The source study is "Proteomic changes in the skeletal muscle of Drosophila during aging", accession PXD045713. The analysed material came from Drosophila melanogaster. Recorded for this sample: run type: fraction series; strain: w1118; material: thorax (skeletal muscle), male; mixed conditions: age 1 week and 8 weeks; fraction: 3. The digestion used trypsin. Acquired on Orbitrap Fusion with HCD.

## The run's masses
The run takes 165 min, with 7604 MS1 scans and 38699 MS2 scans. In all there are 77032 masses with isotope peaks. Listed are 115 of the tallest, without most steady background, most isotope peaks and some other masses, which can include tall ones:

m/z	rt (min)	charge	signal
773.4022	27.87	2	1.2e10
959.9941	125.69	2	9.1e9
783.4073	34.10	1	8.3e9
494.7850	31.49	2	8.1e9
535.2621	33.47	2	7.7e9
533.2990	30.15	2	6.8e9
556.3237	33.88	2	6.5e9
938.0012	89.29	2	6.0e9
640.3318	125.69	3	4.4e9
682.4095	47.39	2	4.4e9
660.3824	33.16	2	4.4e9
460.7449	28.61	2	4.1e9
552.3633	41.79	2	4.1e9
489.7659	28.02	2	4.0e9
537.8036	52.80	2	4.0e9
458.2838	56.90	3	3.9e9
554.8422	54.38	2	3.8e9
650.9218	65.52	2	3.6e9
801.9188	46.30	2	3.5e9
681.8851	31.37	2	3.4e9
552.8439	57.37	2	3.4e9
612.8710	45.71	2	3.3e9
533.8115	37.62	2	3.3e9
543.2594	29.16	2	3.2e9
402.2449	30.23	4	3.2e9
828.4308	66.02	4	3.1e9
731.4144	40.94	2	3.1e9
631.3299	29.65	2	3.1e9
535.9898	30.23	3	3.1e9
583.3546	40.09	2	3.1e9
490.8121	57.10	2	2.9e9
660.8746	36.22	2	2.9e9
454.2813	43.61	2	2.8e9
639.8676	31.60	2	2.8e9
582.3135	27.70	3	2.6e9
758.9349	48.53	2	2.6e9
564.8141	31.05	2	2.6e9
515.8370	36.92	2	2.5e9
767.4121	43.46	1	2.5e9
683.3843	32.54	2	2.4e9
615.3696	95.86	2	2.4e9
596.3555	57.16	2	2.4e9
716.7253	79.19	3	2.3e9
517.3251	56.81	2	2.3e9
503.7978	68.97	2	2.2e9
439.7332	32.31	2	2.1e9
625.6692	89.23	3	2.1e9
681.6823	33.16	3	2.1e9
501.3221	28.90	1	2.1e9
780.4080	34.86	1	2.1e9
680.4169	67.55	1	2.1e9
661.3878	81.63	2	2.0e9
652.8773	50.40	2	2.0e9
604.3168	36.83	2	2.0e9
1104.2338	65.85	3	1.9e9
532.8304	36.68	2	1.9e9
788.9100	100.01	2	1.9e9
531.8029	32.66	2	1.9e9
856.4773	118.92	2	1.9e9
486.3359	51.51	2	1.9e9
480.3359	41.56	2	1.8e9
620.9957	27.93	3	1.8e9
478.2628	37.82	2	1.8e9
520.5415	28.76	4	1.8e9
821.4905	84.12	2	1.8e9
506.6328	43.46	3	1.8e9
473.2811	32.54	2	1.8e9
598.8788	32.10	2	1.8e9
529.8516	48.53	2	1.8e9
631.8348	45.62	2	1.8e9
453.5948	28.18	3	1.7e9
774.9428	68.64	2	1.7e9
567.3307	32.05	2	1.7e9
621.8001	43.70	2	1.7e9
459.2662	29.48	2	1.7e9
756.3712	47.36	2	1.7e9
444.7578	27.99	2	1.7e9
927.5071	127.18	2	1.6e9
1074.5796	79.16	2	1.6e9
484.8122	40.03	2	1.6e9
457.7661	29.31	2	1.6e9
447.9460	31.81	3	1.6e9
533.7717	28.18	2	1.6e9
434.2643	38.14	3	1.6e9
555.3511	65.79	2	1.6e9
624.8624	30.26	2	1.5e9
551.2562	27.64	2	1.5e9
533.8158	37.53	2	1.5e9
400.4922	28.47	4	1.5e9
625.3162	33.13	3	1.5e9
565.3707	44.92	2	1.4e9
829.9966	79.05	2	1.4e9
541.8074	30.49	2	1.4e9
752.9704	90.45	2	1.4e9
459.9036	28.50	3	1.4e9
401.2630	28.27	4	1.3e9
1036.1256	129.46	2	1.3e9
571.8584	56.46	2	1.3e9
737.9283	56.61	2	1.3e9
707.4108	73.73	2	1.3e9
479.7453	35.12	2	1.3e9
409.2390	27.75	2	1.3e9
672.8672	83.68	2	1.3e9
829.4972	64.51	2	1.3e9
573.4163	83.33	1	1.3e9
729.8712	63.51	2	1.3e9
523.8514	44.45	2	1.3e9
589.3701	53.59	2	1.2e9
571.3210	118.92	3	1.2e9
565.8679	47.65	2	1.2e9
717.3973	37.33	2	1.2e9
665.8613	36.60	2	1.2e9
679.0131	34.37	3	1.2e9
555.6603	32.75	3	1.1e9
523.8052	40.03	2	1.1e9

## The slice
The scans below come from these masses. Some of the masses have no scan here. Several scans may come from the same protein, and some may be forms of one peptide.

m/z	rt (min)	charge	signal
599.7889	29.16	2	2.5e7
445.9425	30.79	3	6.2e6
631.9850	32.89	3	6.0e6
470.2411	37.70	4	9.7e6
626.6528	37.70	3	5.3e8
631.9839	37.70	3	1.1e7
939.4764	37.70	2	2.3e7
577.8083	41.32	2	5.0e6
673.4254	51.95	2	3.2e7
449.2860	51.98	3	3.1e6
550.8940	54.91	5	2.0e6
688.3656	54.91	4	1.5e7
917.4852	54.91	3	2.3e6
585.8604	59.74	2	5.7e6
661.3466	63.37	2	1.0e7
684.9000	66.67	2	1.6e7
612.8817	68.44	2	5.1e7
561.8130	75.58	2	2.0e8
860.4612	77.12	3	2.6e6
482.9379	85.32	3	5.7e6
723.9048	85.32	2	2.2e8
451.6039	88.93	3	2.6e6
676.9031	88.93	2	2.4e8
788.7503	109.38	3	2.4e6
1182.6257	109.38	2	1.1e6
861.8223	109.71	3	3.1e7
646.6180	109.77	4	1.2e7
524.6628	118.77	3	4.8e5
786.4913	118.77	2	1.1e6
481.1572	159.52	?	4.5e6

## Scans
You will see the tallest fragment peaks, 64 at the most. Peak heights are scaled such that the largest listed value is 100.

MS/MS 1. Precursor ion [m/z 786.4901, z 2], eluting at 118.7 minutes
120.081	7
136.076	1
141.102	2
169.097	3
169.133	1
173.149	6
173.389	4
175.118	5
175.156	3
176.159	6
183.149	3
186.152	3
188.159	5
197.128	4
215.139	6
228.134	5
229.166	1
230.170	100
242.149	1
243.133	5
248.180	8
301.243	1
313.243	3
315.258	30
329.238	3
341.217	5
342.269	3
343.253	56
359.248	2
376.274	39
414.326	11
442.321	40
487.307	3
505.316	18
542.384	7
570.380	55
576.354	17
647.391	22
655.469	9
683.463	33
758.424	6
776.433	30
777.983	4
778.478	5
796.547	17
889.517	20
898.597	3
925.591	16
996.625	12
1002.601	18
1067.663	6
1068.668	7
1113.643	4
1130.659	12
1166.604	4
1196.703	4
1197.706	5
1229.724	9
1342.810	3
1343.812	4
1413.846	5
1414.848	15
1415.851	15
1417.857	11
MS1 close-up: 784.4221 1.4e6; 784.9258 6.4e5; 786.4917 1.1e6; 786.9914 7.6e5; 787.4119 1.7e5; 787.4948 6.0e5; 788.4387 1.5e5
Ranking:
1. (+229.16)-LVQLIEAAEK(+229.16) (confidence 0.99)
From: Glycerol kinase 5 (Dmel\CG1271, Q9VZV9)
What each peak is: [(215.139, "int(IE-CO)"), (228.134, "int(VQ)"), (230.170, "tag ion"), (242.149, "int(QL)"), (243.133, "int(IE)"), (315.258, "a1"), (341.217, "int(VQL)"), (343.253, "b1"), (359.248, "y1-NH3"), (376.274, "y1"), (414.326, "a2"), (442.321, "b2"), (487.307, "y2-H2O"), (505.316, "y2"), (542.384, "a3"), (570.380, "b3"), (576.354, "y3"), (647.391, "y4"), (655.469, "a4"), (683.463, "b4"), (758.424, "y5-H2O"), (776.433, "y5"), (777.983, "precursor-NH3²⁺"), (778.478, "precursor-NH3²⁺ isotope"), (796.547, "b5"), (889.517, "y6"), (925.591, "b6"), (996.625, "b7"), (1002.601, "y7"), (1067.663, "b8"), (1068.668, "b8 isotope"), (1130.659, "y8"), (1196.703, "b9"), (1197.706, "b9 isotope"), (1229.724, "y9")]

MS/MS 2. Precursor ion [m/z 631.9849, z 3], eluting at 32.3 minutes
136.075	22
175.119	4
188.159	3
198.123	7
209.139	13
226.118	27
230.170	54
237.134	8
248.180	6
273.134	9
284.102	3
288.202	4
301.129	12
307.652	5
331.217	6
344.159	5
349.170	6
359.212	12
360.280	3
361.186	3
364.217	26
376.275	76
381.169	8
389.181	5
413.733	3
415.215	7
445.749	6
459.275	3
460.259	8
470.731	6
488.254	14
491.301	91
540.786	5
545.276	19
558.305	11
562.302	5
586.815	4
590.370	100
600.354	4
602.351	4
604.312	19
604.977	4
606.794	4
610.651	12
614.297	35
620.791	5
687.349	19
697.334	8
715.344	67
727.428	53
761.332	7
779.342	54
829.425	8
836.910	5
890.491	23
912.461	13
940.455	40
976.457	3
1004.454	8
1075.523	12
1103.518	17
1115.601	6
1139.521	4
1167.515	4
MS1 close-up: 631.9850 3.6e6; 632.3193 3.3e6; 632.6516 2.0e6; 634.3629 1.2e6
Ranking:
1. (+229.16)-EEGSM(+15.99)PQYHVDK(+229.16) (confidence 0.99)
From: Proline dehydrogenase 1, mitochondrial (slgA, Q04499)
What each peak is: [(136.075, "immonium Y"), (198.123, "int(PQ-CO)"), (209.139, "int(HV-CO)"), (226.118, "int(PQ)"), (230.170, "tag ion"), (237.134, "int(HV)"), (273.134, "int(YH-CO)"), (301.129, "int(YH)"), (331.217, "a1"), (359.212, "b1"), (364.217, "y4²⁺"), (376.275, "y1"), (389.181, "int(PQY)"), (445.749, "y5²⁺"), (460.259, "a2"), (488.254, "b2"), (491.301, "y2"), (545.276, "b3"), (558.305, "y7²⁺"), (590.370, "y3"), (610.651, "precursor-CH4SO³⁺"), (614.297, "b4-H2O"), (715.344, "b5-CH4SO"), (727.428, "y4"), (761.332, "b5-H2O"), (779.342, "b5"), (890.491, "y5"), (940.455, "b7-CH4SO"), (976.457, "a7"), (1004.454, "b7"), (1103.518, "b8-CH4SO"), (1115.601, "y7"), (1139.521, "a8"), (1167.515, "b8")]

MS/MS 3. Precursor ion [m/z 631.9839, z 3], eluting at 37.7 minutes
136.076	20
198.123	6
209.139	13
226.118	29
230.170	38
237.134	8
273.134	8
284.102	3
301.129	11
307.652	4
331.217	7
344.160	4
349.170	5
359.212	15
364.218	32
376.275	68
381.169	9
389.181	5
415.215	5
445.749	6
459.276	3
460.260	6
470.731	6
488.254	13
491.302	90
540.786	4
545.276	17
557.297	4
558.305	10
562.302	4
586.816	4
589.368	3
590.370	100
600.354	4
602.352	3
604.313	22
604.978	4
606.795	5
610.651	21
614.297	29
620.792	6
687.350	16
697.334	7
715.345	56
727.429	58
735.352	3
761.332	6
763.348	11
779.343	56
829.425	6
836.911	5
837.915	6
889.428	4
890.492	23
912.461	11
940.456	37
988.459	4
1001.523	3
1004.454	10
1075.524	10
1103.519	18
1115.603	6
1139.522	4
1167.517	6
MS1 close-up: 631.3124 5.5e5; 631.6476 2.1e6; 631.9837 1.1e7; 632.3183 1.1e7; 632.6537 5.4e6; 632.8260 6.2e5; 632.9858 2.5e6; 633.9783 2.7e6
The same precursor as scan 2, but 5 min later. Recurring here: that scan's y2, y3, y4, y4²⁺, y5, y5²⁺, y7 and y7²⁺.
Ranking:
1. (+229.16)-EEGSM(+15.99)PQYHVDK(+229.16) (confidence 0.99)
From: Proline dehydrogenase 1, mitochondrial (slgA, Q04499)
What each peak is: [(136.076, "immonium Y"), (198.123, "int(PQ-CO)"), (209.139, "int(HV-CO)"), (226.118, "int(PQ)"), (230.170, "tag ion"), (237.134, "int(HV)"), (273.134, "int(YH-CO)"), (301.129, "int(YH)"), (331.217, "a1"), (359.212, "b1"), (364.218, "y4²⁺"), (376.275, "y1"), (389.181, "int(PQY)"), (445.749, "y5²⁺"), (460.260, "a2"), (488.254, "b2"), (491.302, "y2"), (545.276, "b3"), (558.305, "y7²⁺"), (590.370, "y3"), (610.651, "precursor-CH4SO³⁺"), (614.297, "b4-H2O"), (715.345, "b5-CH4SO"), (727.429, "y4"), (761.332, "b5-H2O"), (779.343, "b5"), (890.492, "y5"), (940.456, "b7-CH4SO"), (1001.523, "y6-NH3"), (1004.454, "b7"), (1103.519, "b8-CH4SO"), (1115.603, "y7"), (1139.522, "a8"), (1167.517, "b8")]

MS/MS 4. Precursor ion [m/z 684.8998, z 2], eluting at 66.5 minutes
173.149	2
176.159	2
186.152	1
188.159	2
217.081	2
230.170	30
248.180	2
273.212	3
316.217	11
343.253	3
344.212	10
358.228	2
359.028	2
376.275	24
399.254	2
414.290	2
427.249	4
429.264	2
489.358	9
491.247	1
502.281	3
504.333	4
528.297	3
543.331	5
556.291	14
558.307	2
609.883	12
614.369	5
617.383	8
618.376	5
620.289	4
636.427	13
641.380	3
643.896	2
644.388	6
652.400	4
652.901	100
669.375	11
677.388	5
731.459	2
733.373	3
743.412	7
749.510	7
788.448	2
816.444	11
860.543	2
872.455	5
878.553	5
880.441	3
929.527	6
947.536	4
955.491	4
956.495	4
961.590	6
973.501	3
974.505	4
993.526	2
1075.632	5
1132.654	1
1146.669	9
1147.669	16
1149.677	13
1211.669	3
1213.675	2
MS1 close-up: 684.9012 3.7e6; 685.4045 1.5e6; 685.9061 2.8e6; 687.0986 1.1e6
Ranking:
1. (+229.16)-NM(+15.99)EIFIK(+229.16) (confidence 0.99)
From: Proline dehydrogenase 1, mitochondrial (slgA, Q04499)
What each peak is: [(230.170, "tag ion"), (316.217, "a1"), (344.212, "b1"), (376.275, "y1"), (427.249, "b2-CH4SO"), (489.358, "y2"), (491.247, "b2"), (556.291, "b3-CH4SO"), (620.289, "b3"), (636.427, "y3"), (652.901, "precursor-CH4SO²⁺"), (669.375, "b4-CH4SO"), (733.373, "b4"), (749.510, "y4"), (816.444, "b5-CH4SO"), (860.543, "y5-H2O"), (878.553, "y5"), (880.441, "b5"), (929.527, "b6-CH4SO"), (961.590, "y6-CH4SO"), (993.526, "b6")]

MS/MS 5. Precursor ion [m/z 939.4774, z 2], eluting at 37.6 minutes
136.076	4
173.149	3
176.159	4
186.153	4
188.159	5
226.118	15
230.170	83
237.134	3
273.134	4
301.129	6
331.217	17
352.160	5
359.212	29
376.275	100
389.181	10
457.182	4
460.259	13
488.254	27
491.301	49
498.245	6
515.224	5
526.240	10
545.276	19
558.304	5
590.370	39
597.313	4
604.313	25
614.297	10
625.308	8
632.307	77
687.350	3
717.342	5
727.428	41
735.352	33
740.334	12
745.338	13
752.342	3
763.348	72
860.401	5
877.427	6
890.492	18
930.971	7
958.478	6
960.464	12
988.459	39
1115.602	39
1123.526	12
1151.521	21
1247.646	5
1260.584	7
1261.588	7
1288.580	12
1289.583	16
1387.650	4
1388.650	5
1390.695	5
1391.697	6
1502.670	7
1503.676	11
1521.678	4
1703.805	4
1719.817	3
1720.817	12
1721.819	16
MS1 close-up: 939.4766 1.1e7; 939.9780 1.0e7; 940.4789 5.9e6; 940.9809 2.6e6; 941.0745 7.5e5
Relative to scan 3, this peptide measures about 15.99 Da lighter. Shared peaks include scan 3's b3, y1, y2, y3, y4, y5, y7 and y7²⁺. Moved by the same mass: scan 3's b5 to 763.348, b7 to 988.459, b8 to 1151.521.
Ranking:
1. (+229.16)-EEGSMPQYHVDK(+229.16) (confidence 0.99)
From: Proline dehydrogenase 1, mitochondrial (slgA, Q04499)
What each peak is: [(136.076, "immonium Y"), (226.118, "int(PQ)"), (230.170, "tag ion"), (237.134, "int(HV)"), (273.134, "int(YH-CO)"), (301.129, "int(YH)"), (331.217, "a1"), (352.160, "int(HVD)"), (359.212, "b1"), (376.275, "y1"), (389.181, "int(PQY)"), (460.259, "a2"), (488.254, "b2"), (491.301, "y2"), (515.224, "int(YHVD)"), (526.240, "int(PQYH)"), (545.276, "b3"), (558.304, "y7²⁺"), (590.370, "y3"), (604.313, "a4"), (614.297, "b4-H2O"), (625.308, "int(PQYHV)"), (632.307, "b4"), (727.428, "y4"), (735.352, "a5"), (740.334, "int(PQYHVD)"), (745.338, "b5-H2O"), (763.348, "b5"), (860.401, "b6"), (890.492, "y5"), (960.464, "a7"), (988.459, "b7"), (1115.602, "y7"), (1123.526, "a8"), (1151.521, "b8"), (1260.584, "a9"), (1261.588, "a9 isotope"), (1288.580, "b9"), (1289.583, "b9 isotope"), (1387.650, "b10"), (1388.650, "b10 isotope"), (1390.695, "y10"), (1391.697, "y10 isotope"), (1502.670, "b11"), (1503.676, "b11 isotope")]

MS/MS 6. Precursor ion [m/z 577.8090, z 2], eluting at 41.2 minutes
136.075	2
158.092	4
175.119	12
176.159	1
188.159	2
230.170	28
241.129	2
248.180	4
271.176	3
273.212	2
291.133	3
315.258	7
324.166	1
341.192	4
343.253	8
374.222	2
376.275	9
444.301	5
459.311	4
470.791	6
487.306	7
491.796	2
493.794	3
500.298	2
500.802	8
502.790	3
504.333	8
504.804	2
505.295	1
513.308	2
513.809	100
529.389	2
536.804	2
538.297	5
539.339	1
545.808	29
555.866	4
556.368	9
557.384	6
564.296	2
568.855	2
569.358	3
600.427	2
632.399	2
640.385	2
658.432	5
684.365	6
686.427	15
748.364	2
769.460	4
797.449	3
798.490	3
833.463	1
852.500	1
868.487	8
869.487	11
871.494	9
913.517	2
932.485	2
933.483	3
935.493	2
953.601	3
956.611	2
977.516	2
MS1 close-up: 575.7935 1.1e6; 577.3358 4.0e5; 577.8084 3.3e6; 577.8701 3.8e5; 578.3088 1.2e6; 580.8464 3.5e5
Ranking:
1. (+229.16)-ITLEM(+15.99)M(+15.99)R (confidence 0.90)
From: Proline dehydrogenase 1, mitochondrial (slgA, Q04499)
What each peak is: [(158.092, "y1-NH3"), (175.119, "y1"), (230.170, "tag ion"), (315.258, "a1"), (343.253, "b1"), (444.301, "b2"), (529.389, "a3"), (545.808, "precursor-CH4SO²⁺"), (557.384, "b3"), (658.432, "a4"), (686.427, "b4"), (748.364, "y6-CH4SO"), (769.460, "b5-CH4SO"), (833.463, "b5")]

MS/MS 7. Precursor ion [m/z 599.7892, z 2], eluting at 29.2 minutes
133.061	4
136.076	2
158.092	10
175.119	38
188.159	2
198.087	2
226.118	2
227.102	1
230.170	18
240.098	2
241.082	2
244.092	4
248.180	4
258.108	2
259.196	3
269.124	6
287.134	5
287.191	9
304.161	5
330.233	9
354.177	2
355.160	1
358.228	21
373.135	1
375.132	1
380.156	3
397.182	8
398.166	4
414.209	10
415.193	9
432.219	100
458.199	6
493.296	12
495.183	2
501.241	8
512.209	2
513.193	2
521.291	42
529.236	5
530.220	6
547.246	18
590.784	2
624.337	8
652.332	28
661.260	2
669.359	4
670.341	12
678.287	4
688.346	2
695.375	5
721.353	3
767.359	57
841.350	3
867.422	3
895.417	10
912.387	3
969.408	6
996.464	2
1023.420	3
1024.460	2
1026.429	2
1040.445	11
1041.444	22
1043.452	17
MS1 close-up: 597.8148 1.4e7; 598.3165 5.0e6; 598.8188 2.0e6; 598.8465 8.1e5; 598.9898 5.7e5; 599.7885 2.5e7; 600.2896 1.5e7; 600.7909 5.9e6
Ranking:
1. (+229.16)-GAYMDQER (confidence 0.99)
From: Proline dehydrogenase 1, mitochondrial (slgA, Q04499)
What each peak is: [(136.076, "immonium Y"), (158.092, "y1-NH3"), (175.119, "y1"), (230.170, "tag ion"), (240.098, "int(QE-H2O)"), (244.092, "int(DQ)"), (258.108, "int(QE)"), (259.196, "a1"), (287.134, "y2-NH3"), (287.191, "b1"), (304.161, "y2"), (330.233, "a2"), (358.228, "b2"), (373.135, "int(DQE)"), (375.132, "int(MDQ)"), (414.209, "y3-H2O"), (415.193, "y3-NH3"), (432.219, "y3"), (493.296, "a3"), (521.291, "b3"), (529.236, "y4-H2O"), (530.220, "y4-NH3"), (547.246, "y4"), (590.784, "precursor-H2O²⁺"), (624.337, "a4"), (652.332, "b4"), (661.260, "y5-NH3"), (678.287, "y5"), (767.359, "b5"), (841.350, "y6"), (867.422, "a6"), (895.417, "b6"), (912.387, "y7"), (996.464, "a7"), (1024.460, "b7")]

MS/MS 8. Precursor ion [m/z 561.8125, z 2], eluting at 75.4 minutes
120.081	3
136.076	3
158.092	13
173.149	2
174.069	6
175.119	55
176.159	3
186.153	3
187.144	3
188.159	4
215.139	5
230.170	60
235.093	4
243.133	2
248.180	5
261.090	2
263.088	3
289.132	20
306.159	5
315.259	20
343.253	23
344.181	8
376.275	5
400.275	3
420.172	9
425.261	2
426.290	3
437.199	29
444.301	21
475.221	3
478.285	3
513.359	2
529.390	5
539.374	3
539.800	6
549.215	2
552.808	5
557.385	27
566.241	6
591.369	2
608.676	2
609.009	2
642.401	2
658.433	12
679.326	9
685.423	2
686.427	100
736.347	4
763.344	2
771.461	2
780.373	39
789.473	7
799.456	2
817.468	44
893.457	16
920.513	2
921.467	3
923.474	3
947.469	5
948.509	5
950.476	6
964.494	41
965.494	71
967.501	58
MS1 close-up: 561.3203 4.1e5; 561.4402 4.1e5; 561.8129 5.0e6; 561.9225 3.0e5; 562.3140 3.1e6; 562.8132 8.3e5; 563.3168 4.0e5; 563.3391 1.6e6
Compared with scan 6, this peptide measures about 31.99 Da lighter. Shared peaks include that scan's b1, b2, b3, b4 and y1.
Ranking:
1. (+229.16)-ITLEMMR (confidence 0.99)
From: Proline dehydrogenase 1, mitochondrial (slgA, Q04499)
What each peak is: [(158.092, "y1-NH3"), (175.119, "y1"), (187.144, "int(TL-CO)"), (215.139, "int(TL)"), (230.170, "tag ion"), (235.093, "int(MM-CO)"), (243.133, "int(LE)"), (261.090, "int(EM)"), (263.088, "int(MM)"), (289.132, "y2-NH3"), (306.159, "y2"), (315.259, "a1"), (343.253, "b1"), (344.181, "int(TLE)"), (420.172, "y3-NH3"), (426.290, "b2-H2O"), (437.199, "y3"), (444.301, "b2"), (475.221, "int(TLEM)"), (529.390, "a3"), (539.374, "b3-H2O"), (549.215, "y4-NH3"), (552.808, "precursor-H2O²⁺"), (557.385, "b3"), (566.241, "y4"), (658.433, "a4"), (679.326, "y5"), (686.427, "b4"), (763.344, "y6-NH3"), (780.373, "y6"), (789.473, "a5"), (799.456, "b5-H2O"), (817.468, "b5"), (920.513, "a6"), (948.509, "b6")]

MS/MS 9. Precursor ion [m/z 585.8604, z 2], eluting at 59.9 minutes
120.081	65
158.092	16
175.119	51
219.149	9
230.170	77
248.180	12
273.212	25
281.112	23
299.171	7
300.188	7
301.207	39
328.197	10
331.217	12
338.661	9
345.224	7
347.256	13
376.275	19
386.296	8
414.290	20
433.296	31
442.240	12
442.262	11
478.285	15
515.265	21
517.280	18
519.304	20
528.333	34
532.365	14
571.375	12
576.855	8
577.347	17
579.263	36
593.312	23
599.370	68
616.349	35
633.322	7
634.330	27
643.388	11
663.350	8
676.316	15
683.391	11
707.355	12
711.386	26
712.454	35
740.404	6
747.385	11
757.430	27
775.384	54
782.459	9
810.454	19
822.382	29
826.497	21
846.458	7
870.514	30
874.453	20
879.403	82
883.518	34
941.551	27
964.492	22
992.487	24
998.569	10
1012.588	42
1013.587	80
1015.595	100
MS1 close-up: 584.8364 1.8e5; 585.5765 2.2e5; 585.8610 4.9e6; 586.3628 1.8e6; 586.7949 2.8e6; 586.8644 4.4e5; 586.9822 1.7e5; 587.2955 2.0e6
Ranking:
1. (+229.16)-AINALNGLR (confidence 0.99)
From: RNA-binding protein 9, isoform J (Rbp9, M9PBZ2)
What each peak is: [(158.092, "y1-NH3"), (175.119, "y1"), (230.170, "tag ion"), (273.212, "a1"), (299.171, "int(INA)"), (301.207, "b1"), (328.197, "y3-NH3"), (345.224, "y3"), (386.296, "a2"), (414.290, "b2"), (442.240, "y4-NH3"), (528.333, "b3"), (571.375, "a4"), (576.855, "precursor-H2O²⁺"), (577.347, "precursor-NH3²⁺"), (599.370, "b4"), (643.388, "y6"), (712.454, "b5"), (740.404, "y7-NH3"), (757.430, "y7"), (826.497, "b6"), (870.514, "y8"), (883.518, "b7")]

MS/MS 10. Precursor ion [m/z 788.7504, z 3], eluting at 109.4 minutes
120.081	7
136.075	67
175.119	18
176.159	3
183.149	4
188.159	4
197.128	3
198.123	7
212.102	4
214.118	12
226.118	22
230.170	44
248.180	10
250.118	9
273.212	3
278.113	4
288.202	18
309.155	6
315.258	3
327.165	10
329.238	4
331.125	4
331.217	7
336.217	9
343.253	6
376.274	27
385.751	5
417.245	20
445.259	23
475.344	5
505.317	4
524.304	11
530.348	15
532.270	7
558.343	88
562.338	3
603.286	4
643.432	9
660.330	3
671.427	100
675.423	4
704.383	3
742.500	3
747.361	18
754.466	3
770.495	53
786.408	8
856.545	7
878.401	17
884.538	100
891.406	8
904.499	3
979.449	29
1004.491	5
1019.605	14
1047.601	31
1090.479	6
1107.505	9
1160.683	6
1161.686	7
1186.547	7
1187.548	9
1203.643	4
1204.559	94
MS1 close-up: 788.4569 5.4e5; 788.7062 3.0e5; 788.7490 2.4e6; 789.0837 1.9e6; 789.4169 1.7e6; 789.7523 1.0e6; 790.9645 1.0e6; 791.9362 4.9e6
Ranking:
1. (+229.16)-TNLIVNYLPQTMSQDEIR (confidence 0.99)
From: RNA-binding protein 9, isoform J (Rbp9, M9PBZ2)
What each peak is: [(136.075, "immonium Y"), (175.119, "y1"), (198.123, "int(PQ-CO)"), (214.118, "int(VN)"), (226.118, "int(PQ)"), (230.170, "tag ion"), (250.118, "int(NY-CO)"), (278.113, "int(NY)"), (288.202, "y2"), (309.155, "int(PQT-H2O)"), (327.165, "int(PQT)"), (331.125, "int(SQD)"), (331.217, "b1"), (417.245, "y3"), (445.259, "b2"), (530.348, "a3"), (532.270, "y4"), (558.343, "b3"), (643.432, "a4"), (660.330, "y5"), (671.427, "b4"), (742.500, "a5"), (747.361, "y6"), (770.495, "b5"), (856.545, "a6"), (878.401, "y7"), (884.538, "b6"), (979.449, "y8"), (1019.605, "a7"), (1047.601, "b7"), (1090.479, "y9-NH3"), (1107.505, "y9"), (1160.683, "b8"), (1161.686, "b8 isotope"), (1186.547, "y10-H2O"), (1187.548, "y10-H2O isotope"), (1204.559, "y10")]

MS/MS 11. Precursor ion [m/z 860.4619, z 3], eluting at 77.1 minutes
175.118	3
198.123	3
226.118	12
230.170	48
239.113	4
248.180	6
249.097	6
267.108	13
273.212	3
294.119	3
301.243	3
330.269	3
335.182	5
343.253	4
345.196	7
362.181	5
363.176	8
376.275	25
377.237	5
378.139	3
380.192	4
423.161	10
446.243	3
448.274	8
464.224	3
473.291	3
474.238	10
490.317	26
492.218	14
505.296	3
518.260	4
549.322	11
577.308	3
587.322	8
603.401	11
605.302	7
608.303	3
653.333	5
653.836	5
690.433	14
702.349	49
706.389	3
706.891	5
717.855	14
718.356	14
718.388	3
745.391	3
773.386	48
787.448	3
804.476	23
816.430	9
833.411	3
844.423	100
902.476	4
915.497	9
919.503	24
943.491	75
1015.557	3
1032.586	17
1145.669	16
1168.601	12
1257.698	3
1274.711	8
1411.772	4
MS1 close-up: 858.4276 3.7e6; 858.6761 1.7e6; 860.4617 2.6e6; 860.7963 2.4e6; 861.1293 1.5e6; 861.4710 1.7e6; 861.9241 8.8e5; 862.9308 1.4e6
Ranking:
1. (+229.16)-DELDAAVPQHELLDNSINK(+229.16) (confidence 0.99)
From: Neurabin-1 (Spn, M9NFI9)
What each peak is: [(198.123, "int(PQ-CO)"), (226.118, "int(PQ)"), (230.170, "tag ion"), (239.113, "int(HE-CO)"), (249.097, "int(HE-H2O)"), (267.108, "int(HE)"), (345.196, "b1"), (362.181, "int(HEL-H2O)"), (363.176, "int(PQH)"), (376.275, "y1"), (380.192, "int(HEL)"), (446.243, "a2"), (473.291, "y2-NH3"), (474.238, "b2"), (490.317, "y2"), (492.218, "int(PQHE)"), (587.322, "b3"), (603.401, "y3"), (605.302, "int(PQHEL)"), (653.333, "b10²⁺"), (653.836, "b10²⁺ isotope"), (690.433, "y4"), (702.349, "b4"), (706.389, "y10²⁺"), (706.891, "y10²⁺ isotope"), (717.855, "b11²⁺"), (718.356, "b11²⁺ isotope"), (718.388, "int(PQHELL)"), (745.391, "a5"), (773.386, "b5"), (787.448, "y5-NH3"), (804.476, "y5"), (816.430, "a6"), (844.423, "b6"), (902.476, "y6-NH3"), (915.497, "a7"), (919.503, "y6"), (943.491, "b7"), (1015.557, "y7-NH3"), (1032.586, "y7"), (1145.669, "y8"), (1168.601, "b9"), (1274.711, "y9"), (1411.772, "y10")]

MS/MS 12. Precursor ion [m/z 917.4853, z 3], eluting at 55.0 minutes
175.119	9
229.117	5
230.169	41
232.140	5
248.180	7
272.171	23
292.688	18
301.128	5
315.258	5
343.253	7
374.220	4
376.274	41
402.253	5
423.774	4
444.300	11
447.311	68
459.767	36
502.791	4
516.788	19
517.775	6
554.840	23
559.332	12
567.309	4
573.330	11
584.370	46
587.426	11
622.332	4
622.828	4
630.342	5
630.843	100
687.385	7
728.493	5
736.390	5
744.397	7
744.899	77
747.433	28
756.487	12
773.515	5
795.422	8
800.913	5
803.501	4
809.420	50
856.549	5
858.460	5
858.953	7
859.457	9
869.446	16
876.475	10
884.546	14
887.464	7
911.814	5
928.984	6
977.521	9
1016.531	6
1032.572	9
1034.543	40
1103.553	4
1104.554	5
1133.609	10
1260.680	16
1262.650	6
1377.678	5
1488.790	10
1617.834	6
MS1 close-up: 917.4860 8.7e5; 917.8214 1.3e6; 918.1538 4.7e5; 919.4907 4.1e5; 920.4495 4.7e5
Ranking:
1. (+229.16)-K(+229.16)SEDNLDLDEVGTEYHAK(+229.16) (confidence 0.99)
From: Glucose dehydrogenase [FAD, quinone] (Gld, P18173)
What each peak is: [(229.117, "int(LD)"), (230.169, "tag ion"), (292.688, "y3²⁺"), (301.128, "int(YH)"), (374.220, "y4²⁺"), (376.274, "y1"), (402.253, "b3²⁺"), (447.311, "y2"), (459.767, "b4²⁺"), (516.788, "b5²⁺"), (517.775, "y7²⁺"), (567.309, "y8²⁺"), (573.330, "b6²⁺"), (584.370, "y3"), (587.426, "b1"), (622.332, "b7-NH3²⁺"), (622.828, "y9-H2O²⁺"), (630.843, "b7²⁺"), (687.385, "b8²⁺"), (736.390, "b9-NH3²⁺"), (744.899, "b9²⁺"), (747.433, "y4"), (800.913, "b10-NH3²⁺"), (803.501, "b3"), (809.420, "b10²⁺"), (858.460, "y5-H2O"), (858.953, "b11²⁺"), (859.457, "b11²⁺ isotope"), (876.475, "y5"), (887.464, "b12²⁺"), (911.814, "precursor-NH3³⁺"), (928.984, "b13-H2O²⁺"), (977.521, "y6"), (1016.531, "y7-H2O"), (1032.572, "b5"), (1034.543, "y7"), (1133.609, "y8"), (1260.680, "b7"), (1262.650, "y9"), (1377.678, "y10"), (1488.790, "b9"), (1617.834, "b10")]

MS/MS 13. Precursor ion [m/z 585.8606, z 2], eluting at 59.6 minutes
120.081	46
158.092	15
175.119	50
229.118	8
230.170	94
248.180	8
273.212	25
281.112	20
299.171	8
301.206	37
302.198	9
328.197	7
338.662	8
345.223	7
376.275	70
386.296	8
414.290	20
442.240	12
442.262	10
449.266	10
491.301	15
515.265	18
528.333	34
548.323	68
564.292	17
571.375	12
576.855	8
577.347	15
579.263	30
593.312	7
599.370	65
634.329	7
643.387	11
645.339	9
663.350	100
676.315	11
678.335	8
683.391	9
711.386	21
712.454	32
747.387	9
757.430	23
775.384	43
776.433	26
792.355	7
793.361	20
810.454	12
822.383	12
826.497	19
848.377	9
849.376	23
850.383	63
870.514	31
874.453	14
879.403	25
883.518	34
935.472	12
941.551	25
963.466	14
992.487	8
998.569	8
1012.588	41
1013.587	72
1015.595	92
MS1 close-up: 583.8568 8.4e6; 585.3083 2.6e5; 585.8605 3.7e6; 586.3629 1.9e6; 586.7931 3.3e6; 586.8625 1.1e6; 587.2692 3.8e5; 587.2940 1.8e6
The same precursor as scan 9 and at about the same time. The peaks in common include that scan's b5, b6, b7, y1, y3, y6, y7 and y8.
Ranking:
1. (+229.16)-AINALNGLR (confidence 0.99)
From: RNA-binding protein 9, isoform J (Rbp9, M9PBZ2)
What each peak is: [(158.092, "y1-NH3"), (175.119, "y1"), (230.170, "tag ion"), (273.212, "a1"), (299.171, "int(INA)"), (301.206, "b1"), (328.197, "y3-NH3"), (345.223, "y3"), (386.296, "a2"), (414.290, "b2"), (442.240, "y4-NH3"), (528.333, "b3"), (571.375, "a4"), (576.855, "precursor-H2O²⁺"), (577.347, "precursor-NH3²⁺"), (599.370, "b4"), (643.387, "y6"), (712.454, "b5"), (757.430, "y7"), (826.497, "b6"), (870.514, "y8"), (883.518, "b7")]

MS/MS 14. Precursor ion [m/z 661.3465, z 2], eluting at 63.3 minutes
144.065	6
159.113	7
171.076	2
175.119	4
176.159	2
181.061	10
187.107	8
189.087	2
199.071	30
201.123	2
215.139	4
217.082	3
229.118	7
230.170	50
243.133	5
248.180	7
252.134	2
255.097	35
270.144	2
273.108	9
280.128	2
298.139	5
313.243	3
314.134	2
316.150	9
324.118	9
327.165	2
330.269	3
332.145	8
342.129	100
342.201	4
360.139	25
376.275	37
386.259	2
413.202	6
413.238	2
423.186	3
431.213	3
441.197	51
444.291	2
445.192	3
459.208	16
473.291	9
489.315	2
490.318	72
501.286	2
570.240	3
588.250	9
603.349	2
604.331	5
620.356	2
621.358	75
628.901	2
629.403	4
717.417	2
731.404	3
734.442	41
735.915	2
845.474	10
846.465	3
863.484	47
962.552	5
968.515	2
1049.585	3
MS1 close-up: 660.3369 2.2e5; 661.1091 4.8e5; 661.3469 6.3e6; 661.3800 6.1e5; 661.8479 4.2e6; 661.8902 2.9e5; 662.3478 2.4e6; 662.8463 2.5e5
Ranking:
1. (+42.01)-TESVELMNK(+229.16) (confidence 0.99)
From: Choline transporter-like 2 (Ctl2, Q9VAP3)
What each peak is: [(144.065, "b1"), (159.113, "int(SV-CO)"), (187.107, "int(SV)"), (189.087, "int(ES-CO)"), (199.071, "int(ES-H2O)"), (201.123, "int(VE-CO)"), (215.139, "int(EL-CO)"), (217.082, "int(ES)"), (229.118, "int(VE)"), (230.170, "tag ion"), (243.133, "int(EL)"), (255.097, "b2-H2O"), (273.108, "b2"), (298.139, "int(ESV-H2O)"), (316.150, "int(ESV)"), (332.145, "a3"), (342.129, "b3-H2O"), (342.201, "int(VEL)"), (360.139, "b3"), (376.275, "y1"), (431.213, "a4"), (441.197, "b4-H2O"), (445.192, "int(ESVE)"), (459.208, "b4"), (473.291, "y2-NH3"), (490.318, "y2"), (570.240, "b5-H2O"), (588.250, "b5"), (603.349, "y3-H2O"), (604.331, "y3-NH3"), (621.358, "y3"), (717.417, "y4-NH3"), (734.442, "y4"), (845.474, "y5-H2O"), (846.465, "y5-NH3"), (863.484, "y5"), (962.552, "y6"), (1049.585, "y7")]

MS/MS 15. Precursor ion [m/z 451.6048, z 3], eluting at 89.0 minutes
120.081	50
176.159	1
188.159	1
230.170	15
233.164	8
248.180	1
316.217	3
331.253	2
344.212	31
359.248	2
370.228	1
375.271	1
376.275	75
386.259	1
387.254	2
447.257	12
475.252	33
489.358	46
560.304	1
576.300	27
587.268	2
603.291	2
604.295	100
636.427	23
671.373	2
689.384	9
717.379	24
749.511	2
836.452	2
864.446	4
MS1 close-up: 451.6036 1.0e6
Compared with scan 4, this peptide measures about 15.99 Da lighter. Recurring here: scan 4's b1, y1, y2, y3 and y4. Shifted by that mass: scan 4's b2 to 475.252, b3 to 604.295, b4 to 717.379, b5 to 864.446.
Ranking:
1. (+229.16)-NMEIFIK(+229.16) (confidence 0.99)
From: Proline dehydrogenase 1, mitochondrial (slgA, Q04499)
What each peak is: [(120.081, "immonium F"), (230.170, "tag ion"), (316.217, "a1"), (344.212, "b1"), (359.248, "y1-NH3"), (376.275, "y1"), (447.257, "a2"), (475.252, "b2"), (489.358, "y2"), (576.300, "a3"), (587.268, "b3-NH3"), (604.295, "b3"), (636.427, "y3"), (689.384, "a4"), (717.379, "b4"), (749.511, "y4"), (836.452, "a5"), (864.446, "b5")]

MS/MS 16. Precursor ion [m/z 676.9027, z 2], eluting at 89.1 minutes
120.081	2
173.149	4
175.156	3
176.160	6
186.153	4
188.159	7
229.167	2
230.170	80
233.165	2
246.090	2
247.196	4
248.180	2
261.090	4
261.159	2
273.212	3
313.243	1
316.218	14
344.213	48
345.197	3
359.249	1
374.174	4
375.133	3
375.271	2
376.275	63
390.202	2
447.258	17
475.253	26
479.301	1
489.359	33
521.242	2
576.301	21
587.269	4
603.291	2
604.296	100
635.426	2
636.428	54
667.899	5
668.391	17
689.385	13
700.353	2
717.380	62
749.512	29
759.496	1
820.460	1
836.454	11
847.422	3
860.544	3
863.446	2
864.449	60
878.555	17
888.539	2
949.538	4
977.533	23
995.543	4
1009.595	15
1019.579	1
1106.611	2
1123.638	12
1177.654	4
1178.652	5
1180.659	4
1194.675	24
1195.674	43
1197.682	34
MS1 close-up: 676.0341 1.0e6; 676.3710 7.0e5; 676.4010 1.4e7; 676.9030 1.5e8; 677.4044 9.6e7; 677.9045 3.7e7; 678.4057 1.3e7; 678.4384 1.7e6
Same neutral mass as scan 15, in a different charge state and at about the same time. The peaks in common include scan 15's b2, b3, b4, b5, y1, y2, y3 and y4.
Ranking:
1. (+229.16)-NMEIFIK(+229.16) (confidence 0.99)
From: Proline dehydrogenase 1, mitochondrial (slgA, Q04499)
What each peak is: [(120.081, "immonium F"), (230.170, "tag ion"), (233.165, "int(IF-CO)"), (261.090, "int(ME)"), (261.159, "int(IF)"), (316.218, "a1"), (344.213, "b1"), (359.249, "y1-NH3"), (374.174, "int(MEI)"), (376.275, "y1"), (390.202, "int(EIF)"), (447.258, "a2"), (475.253, "b2"), (489.359, "y2"), (521.242, "int(MEIF)"), (576.301, "a3"), (587.269, "b3-NH3"), (604.296, "b3"), (636.428, "y3"), (667.899, "precursor-H2O²⁺"), (668.391, "precursor-NH3²⁺"), (689.385, "a4"), (700.353, "b4-NH3"), (717.380, "b4"), (749.512, "y4"), (836.454, "a5"), (847.422, "b5-NH3"), (860.544, "y5-H2O"), (864.449, "b5"), (878.555, "y5"), (949.538, "a6"), (977.533, "b6"), (1009.595, "y6")]

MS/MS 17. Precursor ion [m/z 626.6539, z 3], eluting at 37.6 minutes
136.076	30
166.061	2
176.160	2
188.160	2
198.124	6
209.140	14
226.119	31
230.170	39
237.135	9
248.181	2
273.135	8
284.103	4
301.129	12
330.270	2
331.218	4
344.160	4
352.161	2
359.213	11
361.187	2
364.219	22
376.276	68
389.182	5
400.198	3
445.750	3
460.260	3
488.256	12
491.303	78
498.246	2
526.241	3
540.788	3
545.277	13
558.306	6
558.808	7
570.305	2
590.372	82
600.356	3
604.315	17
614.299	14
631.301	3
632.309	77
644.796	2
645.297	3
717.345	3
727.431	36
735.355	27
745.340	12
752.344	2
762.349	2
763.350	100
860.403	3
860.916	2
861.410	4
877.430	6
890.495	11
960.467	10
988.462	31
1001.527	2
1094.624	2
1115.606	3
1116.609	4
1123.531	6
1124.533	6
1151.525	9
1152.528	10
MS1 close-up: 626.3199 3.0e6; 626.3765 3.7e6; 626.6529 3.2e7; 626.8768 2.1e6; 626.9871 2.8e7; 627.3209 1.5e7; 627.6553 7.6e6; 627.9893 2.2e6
Same neutral mass as scan 5, in a different charge state and at about the same time. The peaks in common include scan 5's b8, y1, y2, y3, y4, y5, y7 and y7²⁺.
Ranking:
1. (+229.16)-EEGSMPQYHVDK(+229.16) (confidence 0.99)
From: Proline dehydrogenase 1, mitochondrial (slgA, Q04499)
What each peak is: [(136.076, "immonium Y"), (198.124, "int(PQ-CO)"), (209.140, "int(HV-CO)"), (226.119, "int(PQ)"), (230.170, "tag ion"), (237.135, "int(HV)"), (273.135, "int(YH-CO)"), (301.129, "int(YH)"), (331.218, "a1"), (352.161, "int(HVD)"), (359.213, "b1"), (364.219, "y4²⁺"), (376.276, "y1"), (389.182, "int(PQY)"), (400.198, "int(YHV)"), (445.750, "y5²⁺"), (460.260, "a2"), (488.256, "b2"), (491.303, "y2"), (526.241, "int(PQYH)"), (545.277, "b3"), (558.306, "y7²⁺"), (558.808, "y7²⁺ isotope"), (590.372, "y3"), (604.315, "a4"), (614.299, "b4-H2O"), (632.309, "b4"), (644.796, "b9²⁺"), (645.297, "b9²⁺ isotope"), (727.431, "y4"), (735.355, "a5"), (745.340, "b5-H2O"), (763.350, "b5"), (860.403, "b6"), (890.495, "y5"), (960.467, "a7"), (988.462, "b7"), (1001.527, "y6-NH3"), (1115.606, "y7"), (1116.609, "y7 isotope"), (1123.531, "a8"), (1124.533, "a8 isotope"), (1151.525, "b8"), (1152.528, "b8 isotope")]

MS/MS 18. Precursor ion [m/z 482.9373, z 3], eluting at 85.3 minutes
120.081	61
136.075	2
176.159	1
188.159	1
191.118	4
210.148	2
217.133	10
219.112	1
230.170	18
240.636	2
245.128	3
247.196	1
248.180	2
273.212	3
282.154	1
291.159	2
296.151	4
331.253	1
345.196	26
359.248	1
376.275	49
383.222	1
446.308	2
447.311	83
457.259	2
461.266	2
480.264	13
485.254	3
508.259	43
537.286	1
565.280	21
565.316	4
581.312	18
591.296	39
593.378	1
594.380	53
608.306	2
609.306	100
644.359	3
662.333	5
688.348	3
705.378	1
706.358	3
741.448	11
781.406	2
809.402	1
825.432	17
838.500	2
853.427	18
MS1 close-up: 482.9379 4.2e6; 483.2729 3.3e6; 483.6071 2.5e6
Ranking:
1. (+229.16)-DYTPFFAK(+229.16) (confidence 0.99)
From: Uncharacterized protein, isoform M (CG8154, M9PF57)
What each peak is: [(120.081, "immonium F"), (136.075, "immonium Y"), (191.118, "int(FA-CO)"), (217.133, "int(PF-CO)"), (219.112, "int(FA)"), (230.170, "tag ion"), (245.128, "int(PF)"), (345.196, "b1"), (359.248, "y1-NH3"), (376.275, "y1"), (447.311, "y2"), (480.264, "a2"), (508.259, "b2"), (581.312, "a3"), (591.296, "b3-H2O"), (594.380, "y3"), (609.306, "b3"), (688.348, "b4-H2O"), (706.358, "b4"), (741.448, "y4"), (825.432, "a5"), (838.500, "y5"), (853.427, "b5")]

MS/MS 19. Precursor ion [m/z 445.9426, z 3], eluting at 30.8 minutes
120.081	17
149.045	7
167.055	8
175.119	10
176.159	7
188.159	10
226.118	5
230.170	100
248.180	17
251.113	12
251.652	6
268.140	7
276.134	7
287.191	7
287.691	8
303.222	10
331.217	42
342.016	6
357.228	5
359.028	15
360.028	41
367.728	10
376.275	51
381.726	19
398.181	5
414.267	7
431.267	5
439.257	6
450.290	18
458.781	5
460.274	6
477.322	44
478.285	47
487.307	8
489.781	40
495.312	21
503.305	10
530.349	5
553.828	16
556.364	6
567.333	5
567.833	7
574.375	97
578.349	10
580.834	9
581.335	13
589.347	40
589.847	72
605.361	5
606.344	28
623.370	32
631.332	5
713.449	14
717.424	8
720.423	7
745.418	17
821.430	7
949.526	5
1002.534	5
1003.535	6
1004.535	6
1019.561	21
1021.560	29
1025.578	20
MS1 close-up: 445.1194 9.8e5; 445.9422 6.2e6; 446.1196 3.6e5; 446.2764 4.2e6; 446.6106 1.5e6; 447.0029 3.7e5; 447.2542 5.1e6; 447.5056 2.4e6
Ranking:
1. (+229.16)-TFQRPTK(+229.16) (confidence 0.99)
From: Trafficking protein particle complex subunit 10 (SIDL, Q9VFB7)
What each peak is: [(120.081, "immonium F"), (230.170, "tag ion"), (287.691, "y3²⁺"), (303.222, "a1"), (331.217, "b1"), (357.228, "y4-NH3²⁺"), (376.275, "y1"), (381.726, "b4²⁺"), (450.290, "a2"), (460.274, "b2-H2O"), (477.322, "y2"), (478.285, "b2"), (503.305, "y6²⁺"), (556.364, "y3-H2O"), (574.375, "y3"), (578.349, "a3"), (606.344, "b3"), (713.449, "y4-NH3"), (745.418, "b4-NH3")]

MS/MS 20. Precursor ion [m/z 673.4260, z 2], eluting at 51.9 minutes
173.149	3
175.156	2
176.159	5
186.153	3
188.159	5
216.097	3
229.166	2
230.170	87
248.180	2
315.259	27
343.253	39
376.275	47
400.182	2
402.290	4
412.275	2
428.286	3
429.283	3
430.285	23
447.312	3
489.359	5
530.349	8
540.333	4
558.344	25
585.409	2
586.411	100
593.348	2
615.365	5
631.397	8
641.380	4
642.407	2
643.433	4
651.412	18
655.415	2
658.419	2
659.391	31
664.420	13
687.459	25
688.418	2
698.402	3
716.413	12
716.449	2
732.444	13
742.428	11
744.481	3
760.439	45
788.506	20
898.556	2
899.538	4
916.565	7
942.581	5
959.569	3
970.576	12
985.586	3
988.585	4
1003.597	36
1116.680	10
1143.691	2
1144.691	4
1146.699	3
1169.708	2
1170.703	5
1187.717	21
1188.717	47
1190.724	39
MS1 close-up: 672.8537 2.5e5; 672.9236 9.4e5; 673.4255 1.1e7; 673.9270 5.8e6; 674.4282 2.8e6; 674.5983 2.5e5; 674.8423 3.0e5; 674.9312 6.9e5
Ranking:
1. (+229.16)-LSQTTPLK(+229.16) (confidence 0.99)
From: Glucose dehydrogenase [FAD, quinone] (Gld, P18173)
What each peak is: [(216.097, "int(SQ)"), (230.170, "tag ion"), (315.259, "a1"), (343.253, "b1"), (376.275, "y1"), (402.290, "a2"), (412.275, "b2-H2O"), (430.285, "b2"), (489.359, "y2"), (530.349, "a3"), (540.333, "b3-H2O"), (558.344, "b3"), (586.411, "y3"), (631.397, "a4"), (641.380, "b4-H2O"), (659.391, "b4"), (664.420, "precursor-H2O²⁺"), (687.459, "y4"), (732.444, "a5"), (742.428, "b5-H2O"), (760.439, "b5"), (788.506, "y5"), (898.556, "y6-H2O"), (899.538, "y6-NH3"), (916.565, "y6"), (942.581, "a7"), (970.576, "b7"), (985.586, "y7-H2O"), (1003.597, "y7")]

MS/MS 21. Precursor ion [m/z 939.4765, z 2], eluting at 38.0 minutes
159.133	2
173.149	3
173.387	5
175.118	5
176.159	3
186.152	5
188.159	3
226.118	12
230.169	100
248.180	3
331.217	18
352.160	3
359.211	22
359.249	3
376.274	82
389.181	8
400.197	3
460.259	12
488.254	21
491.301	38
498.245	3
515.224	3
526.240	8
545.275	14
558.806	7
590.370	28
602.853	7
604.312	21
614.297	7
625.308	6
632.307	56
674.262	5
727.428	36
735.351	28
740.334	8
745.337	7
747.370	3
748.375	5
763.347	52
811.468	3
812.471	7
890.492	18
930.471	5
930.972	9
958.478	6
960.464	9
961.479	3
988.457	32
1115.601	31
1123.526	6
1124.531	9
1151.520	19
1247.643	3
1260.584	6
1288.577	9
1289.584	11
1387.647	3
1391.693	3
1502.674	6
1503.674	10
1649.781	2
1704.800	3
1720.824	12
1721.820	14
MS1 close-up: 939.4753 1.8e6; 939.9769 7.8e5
The same neutral mass as scan 17, in a different charge state and at about the same time. The peaks in common include scan 17's b7, b8, y1, y2, y3, y4, y5 and y7.
Ranking:
1. (+229.16)-EEGSMPQYHVDK(+229.16) (confidence 0.99)
From: Proline dehydrogenase 1, mitochondrial (slgA, Q04499)
What each peak is: [(226.118, "int(PQ)"), (230.169, "tag ion"), (331.217, "a1"), (352.160, "int(HVD)"), (359.211, "b1"), (359.249, "y1-NH3"), (376.274, "y1"), (389.181, "int(PQY)"), (400.197, "int(YHV)"), (460.259, "a2"), (488.254, "b2"), (491.301, "y2"), (515.224, "int(YHVD)"), (526.240, "int(PQYH)"), (545.275, "b3"), (590.370, "y3"), (604.312, "a4"), (614.297, "b4-H2O"), (625.308, "int(PQYHV)"), (632.307, "b4"), (727.428, "y4"), (735.351, "a5"), (740.334, "int(PQYHVD)"), (745.337, "b5-H2O"), (763.347, "b5"), (890.492, "y5"), (930.471, "precursor-H2O²⁺"), (930.972, "precursor-H2O²⁺ isotope"), (960.464, "a7"), (988.457, "b7"), (1115.601, "y7"), (1123.526, "a8"), (1151.520, "b8"), (1260.584, "a9"), (1288.577, "b9"), (1289.584, "b9 isotope"), (1387.647, "b10"), (1502.674, "b11")]

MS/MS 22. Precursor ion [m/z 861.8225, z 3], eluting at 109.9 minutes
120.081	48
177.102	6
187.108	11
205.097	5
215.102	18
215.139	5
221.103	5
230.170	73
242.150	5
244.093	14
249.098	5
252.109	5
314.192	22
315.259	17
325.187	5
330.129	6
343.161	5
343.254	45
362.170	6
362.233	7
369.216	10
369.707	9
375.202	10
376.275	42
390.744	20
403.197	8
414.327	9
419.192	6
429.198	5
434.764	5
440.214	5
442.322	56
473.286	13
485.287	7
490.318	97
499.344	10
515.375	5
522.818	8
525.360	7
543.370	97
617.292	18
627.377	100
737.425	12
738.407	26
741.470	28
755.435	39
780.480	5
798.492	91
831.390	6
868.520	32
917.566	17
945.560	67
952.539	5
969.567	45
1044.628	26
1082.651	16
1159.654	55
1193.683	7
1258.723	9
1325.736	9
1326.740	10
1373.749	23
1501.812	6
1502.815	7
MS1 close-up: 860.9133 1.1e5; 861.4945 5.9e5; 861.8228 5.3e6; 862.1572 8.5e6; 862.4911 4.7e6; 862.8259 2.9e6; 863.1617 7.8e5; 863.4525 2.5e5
Ranking:
1. (+229.16)-LVTPTGFVDVDQLTLQHNK(+229.16) (confidence 0.99)
From: Sulfide:quinone oxidoreductase, mitochondrial (Sqor, Q9VZF6)
What each peak is: [(120.081, "immonium F"), (177.102, "int(GF-CO)"), (187.108, "int(VD-CO)"), (205.097, "int(GF)"), (215.102, "int(VD)"), (215.139, "int(LT)"), (230.170, "tag ion"), (242.150, "int(QL)"), (244.093, "int(DQ)"), (252.109, "int(HN)"), (314.192, "y3²⁺"), (315.259, "a1"), (330.129, "int(DVD)"), (343.161, "int(VDQ)"), (343.254, "b1"), (362.170, "int(FVD)"), (369.707, "y4-NH3²⁺"), (376.275, "y1"), (403.197, "int(PTGF)"), (414.327, "a2"), (419.192, "int(GFVD)"), (429.198, "int(VDVD)"), (434.764, "y5²⁺"), (442.322, "b2"), (485.287, "y6²⁺"), (490.318, "y2"), (515.375, "a3"), (525.360, "b3-H2O"), (543.370, "b3"), (617.292, "int(PTGFVD)"), (627.377, "y3"), (737.425, "y4-H2O"), (738.407, "y4-NH3"), (741.470, "b5"), (755.435, "y4"), (780.480, "b6-H2O"), (798.492, "b6"), (868.520, "y5"), (917.566, "a7"), (945.560, "b7"), (952.539, "y6-NH3"), (969.567, "y6"), (1044.628, "b8"), (1082.651, "y7"), (1159.654, "b9"), (1193.683, "y8-NH3"), (1258.723, "b10"), (1325.736, "y9"), (1326.740, "y9 isotope"), (1373.749, "b11"), (1501.812, "b12"), (1502.815, "b12 isotope")]

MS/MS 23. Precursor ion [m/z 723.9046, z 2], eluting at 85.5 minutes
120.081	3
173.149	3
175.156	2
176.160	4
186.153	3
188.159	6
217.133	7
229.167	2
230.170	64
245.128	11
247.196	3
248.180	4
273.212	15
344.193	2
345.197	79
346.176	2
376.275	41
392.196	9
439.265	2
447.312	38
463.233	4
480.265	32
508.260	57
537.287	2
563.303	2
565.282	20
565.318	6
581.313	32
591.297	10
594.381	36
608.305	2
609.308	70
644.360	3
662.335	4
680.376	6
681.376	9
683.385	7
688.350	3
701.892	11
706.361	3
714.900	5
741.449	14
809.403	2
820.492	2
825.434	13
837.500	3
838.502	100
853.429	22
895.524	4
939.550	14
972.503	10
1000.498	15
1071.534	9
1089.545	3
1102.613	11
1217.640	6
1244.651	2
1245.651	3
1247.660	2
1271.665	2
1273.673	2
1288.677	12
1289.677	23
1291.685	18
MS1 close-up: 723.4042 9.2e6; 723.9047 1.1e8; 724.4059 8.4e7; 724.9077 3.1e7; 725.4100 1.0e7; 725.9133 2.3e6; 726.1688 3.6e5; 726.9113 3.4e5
The same neutral mass as scan 18, in a different charge state and at about the same time. Recurring here: that scan's b3, b4, b5, y1, y2, y3, y4 and y5.
Ranking:
1. (+229.16)-DYTPFFAK(+229.16) (confidence 0.99)
From: Uncharacterized protein, isoform M (CG8154, M9PF57)
What each peak is: [(120.081, "immonium F"), (217.133, "int(PF-CO)"), (230.170, "tag ion"), (245.128, "int(PF)"), (345.197, "b1"), (346.176, "int(TPF)"), (376.275, "y1"), (392.196, "int(PFF)"), (447.312, "y2"), (463.233, "int(PFFA)"), (480.265, "a2"), (508.260, "b2"), (581.313, "a3"), (591.297, "b3-H2O"), (594.381, "y3"), (609.308, "b3"), (688.350, "b4-H2O"), (706.361, "b4"), (714.900, "precursor-H2O²⁺"), (741.449, "y4"), (825.434, "a5"), (838.502, "y5"), (853.429, "b5"), (939.550, "y6"), (972.503, "a6"), (1000.498, "b6"), (1071.534, "b7"), (1102.613, "y7")]

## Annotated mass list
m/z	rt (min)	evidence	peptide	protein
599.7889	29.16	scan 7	(+229.16)-GAYMDQER	slgA
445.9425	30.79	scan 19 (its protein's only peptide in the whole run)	(+229.16)-TFQRPTK(+229.16)	SIDL (rests on one peptide)
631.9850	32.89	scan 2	(+229.16)-EEGSM(+15.99)PQYHVDK(+229.16)	slgA
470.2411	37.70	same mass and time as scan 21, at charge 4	(+229.16)-EEGSMPQYHVDK(+229.16)	slgA
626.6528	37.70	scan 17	(+229.16)-EEGSMPQYHVDK(+229.16)	slgA
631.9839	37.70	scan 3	(+229.16)-EEGSM(+15.99)PQYHVDK(+229.16)	slgA
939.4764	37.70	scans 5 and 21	(+229.16)-EEGSMPQYHVDK(+229.16)	slgA
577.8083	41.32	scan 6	(+229.16)-ITLEM(+15.99)M(+15.99)R	slgA
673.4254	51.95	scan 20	(+229.16)-LSQTTPLK(+229.16)	Gld
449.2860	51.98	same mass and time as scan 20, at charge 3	(+229.16)-LSQTTPLK(+229.16)	Gld
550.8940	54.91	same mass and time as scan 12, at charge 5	(+229.16)-K(+229.16)SEDNLDLDEVGTEYHAK(+229.16)	Gld
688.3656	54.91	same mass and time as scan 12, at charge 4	(+229.16)-K(+229.16)SEDNLDLDEVGTEYHAK(+229.16)	Gld
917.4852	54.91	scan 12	(+229.16)-K(+229.16)SEDNLDLDEVGTEYHAK(+229.16)	Gld
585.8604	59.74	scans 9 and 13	(+229.16)-AINALNGLR	Rbp9
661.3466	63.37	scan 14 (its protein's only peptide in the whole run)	(+42.01)-TESVELMNK(+229.16)	Ctl2 (rests on one peptide)
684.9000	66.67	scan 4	(+229.16)-NM(+15.99)EIFIK(+229.16)	slgA
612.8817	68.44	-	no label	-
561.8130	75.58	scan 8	(+229.16)-ITLEMMR	slgA
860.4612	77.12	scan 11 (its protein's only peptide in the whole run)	(+229.16)-DELDAAVPQHELLDNSINK(+229.16)	Spn (rests on one peptide)
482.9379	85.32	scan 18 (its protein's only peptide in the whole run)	(+229.16)-DYTPFFAK(+229.16)	Uncharacterized protein, isoform M (M9PF57) (rests on one peptide)
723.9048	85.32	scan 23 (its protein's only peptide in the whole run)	(+229.16)-DYTPFFAK(+229.16)	Uncharacterized protein, isoform M (M9PF57) (rests on one peptide)
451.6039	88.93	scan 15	(+229.16)-NMEIFIK(+229.16)	slgA
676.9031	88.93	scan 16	(+229.16)-NMEIFIK(+229.16)	slgA
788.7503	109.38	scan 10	(+229.16)-TNLIVNYLPQTMSQDEIR	Rbp9
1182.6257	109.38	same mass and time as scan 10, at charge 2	(+229.16)-TNLIVNYLPQTMSQDEIR	Rbp9
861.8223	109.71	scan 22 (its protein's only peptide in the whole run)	(+229.16)-LVTPTGFVDVDQLTLQHNK(+229.16)	Sqor (rests on one peptide)
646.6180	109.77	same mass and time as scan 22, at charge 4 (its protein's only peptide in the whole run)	(+229.16)-LVTPTGFVDVDQLTLQHNK(+229.16)	Sqor (rests on one peptide)
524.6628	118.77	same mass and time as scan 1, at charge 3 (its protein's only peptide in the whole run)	(+229.16)-LVQLIEAAEK(+229.16)	Glycerol kinase 5 (Q9VZV9) (rests on one peptide)
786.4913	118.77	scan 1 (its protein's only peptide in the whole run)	(+229.16)-LVQLIEAAEK(+229.16)	Glycerol kinase 5 (Q9VZV9) (rests on one peptide)
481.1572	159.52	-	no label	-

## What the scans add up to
- Scans 2, 3, 4, 5, 6, 7, 8, 15, 16, 17 and 21: 4 peptides of Proline dehydrogenase 1, mitochondrial (slgA, Q04499). These scans cover residues 235-246, 272-278, 461-467 and 512-519 of its 681 residues.
- Scans 9, 10 and 13: 2 peptides of RNA-binding protein 9, isoform J (Rbp9, M9PBZ2). These scans cover residues 110-127 and 167-175 of its 684 residues.
- Scans 12 and 20: 2 peptides of Glucose dehydrogenase [FAD, quinone] (Gld, P18173). These scans cover residues 188-205 and 499-506 of its 625 residues.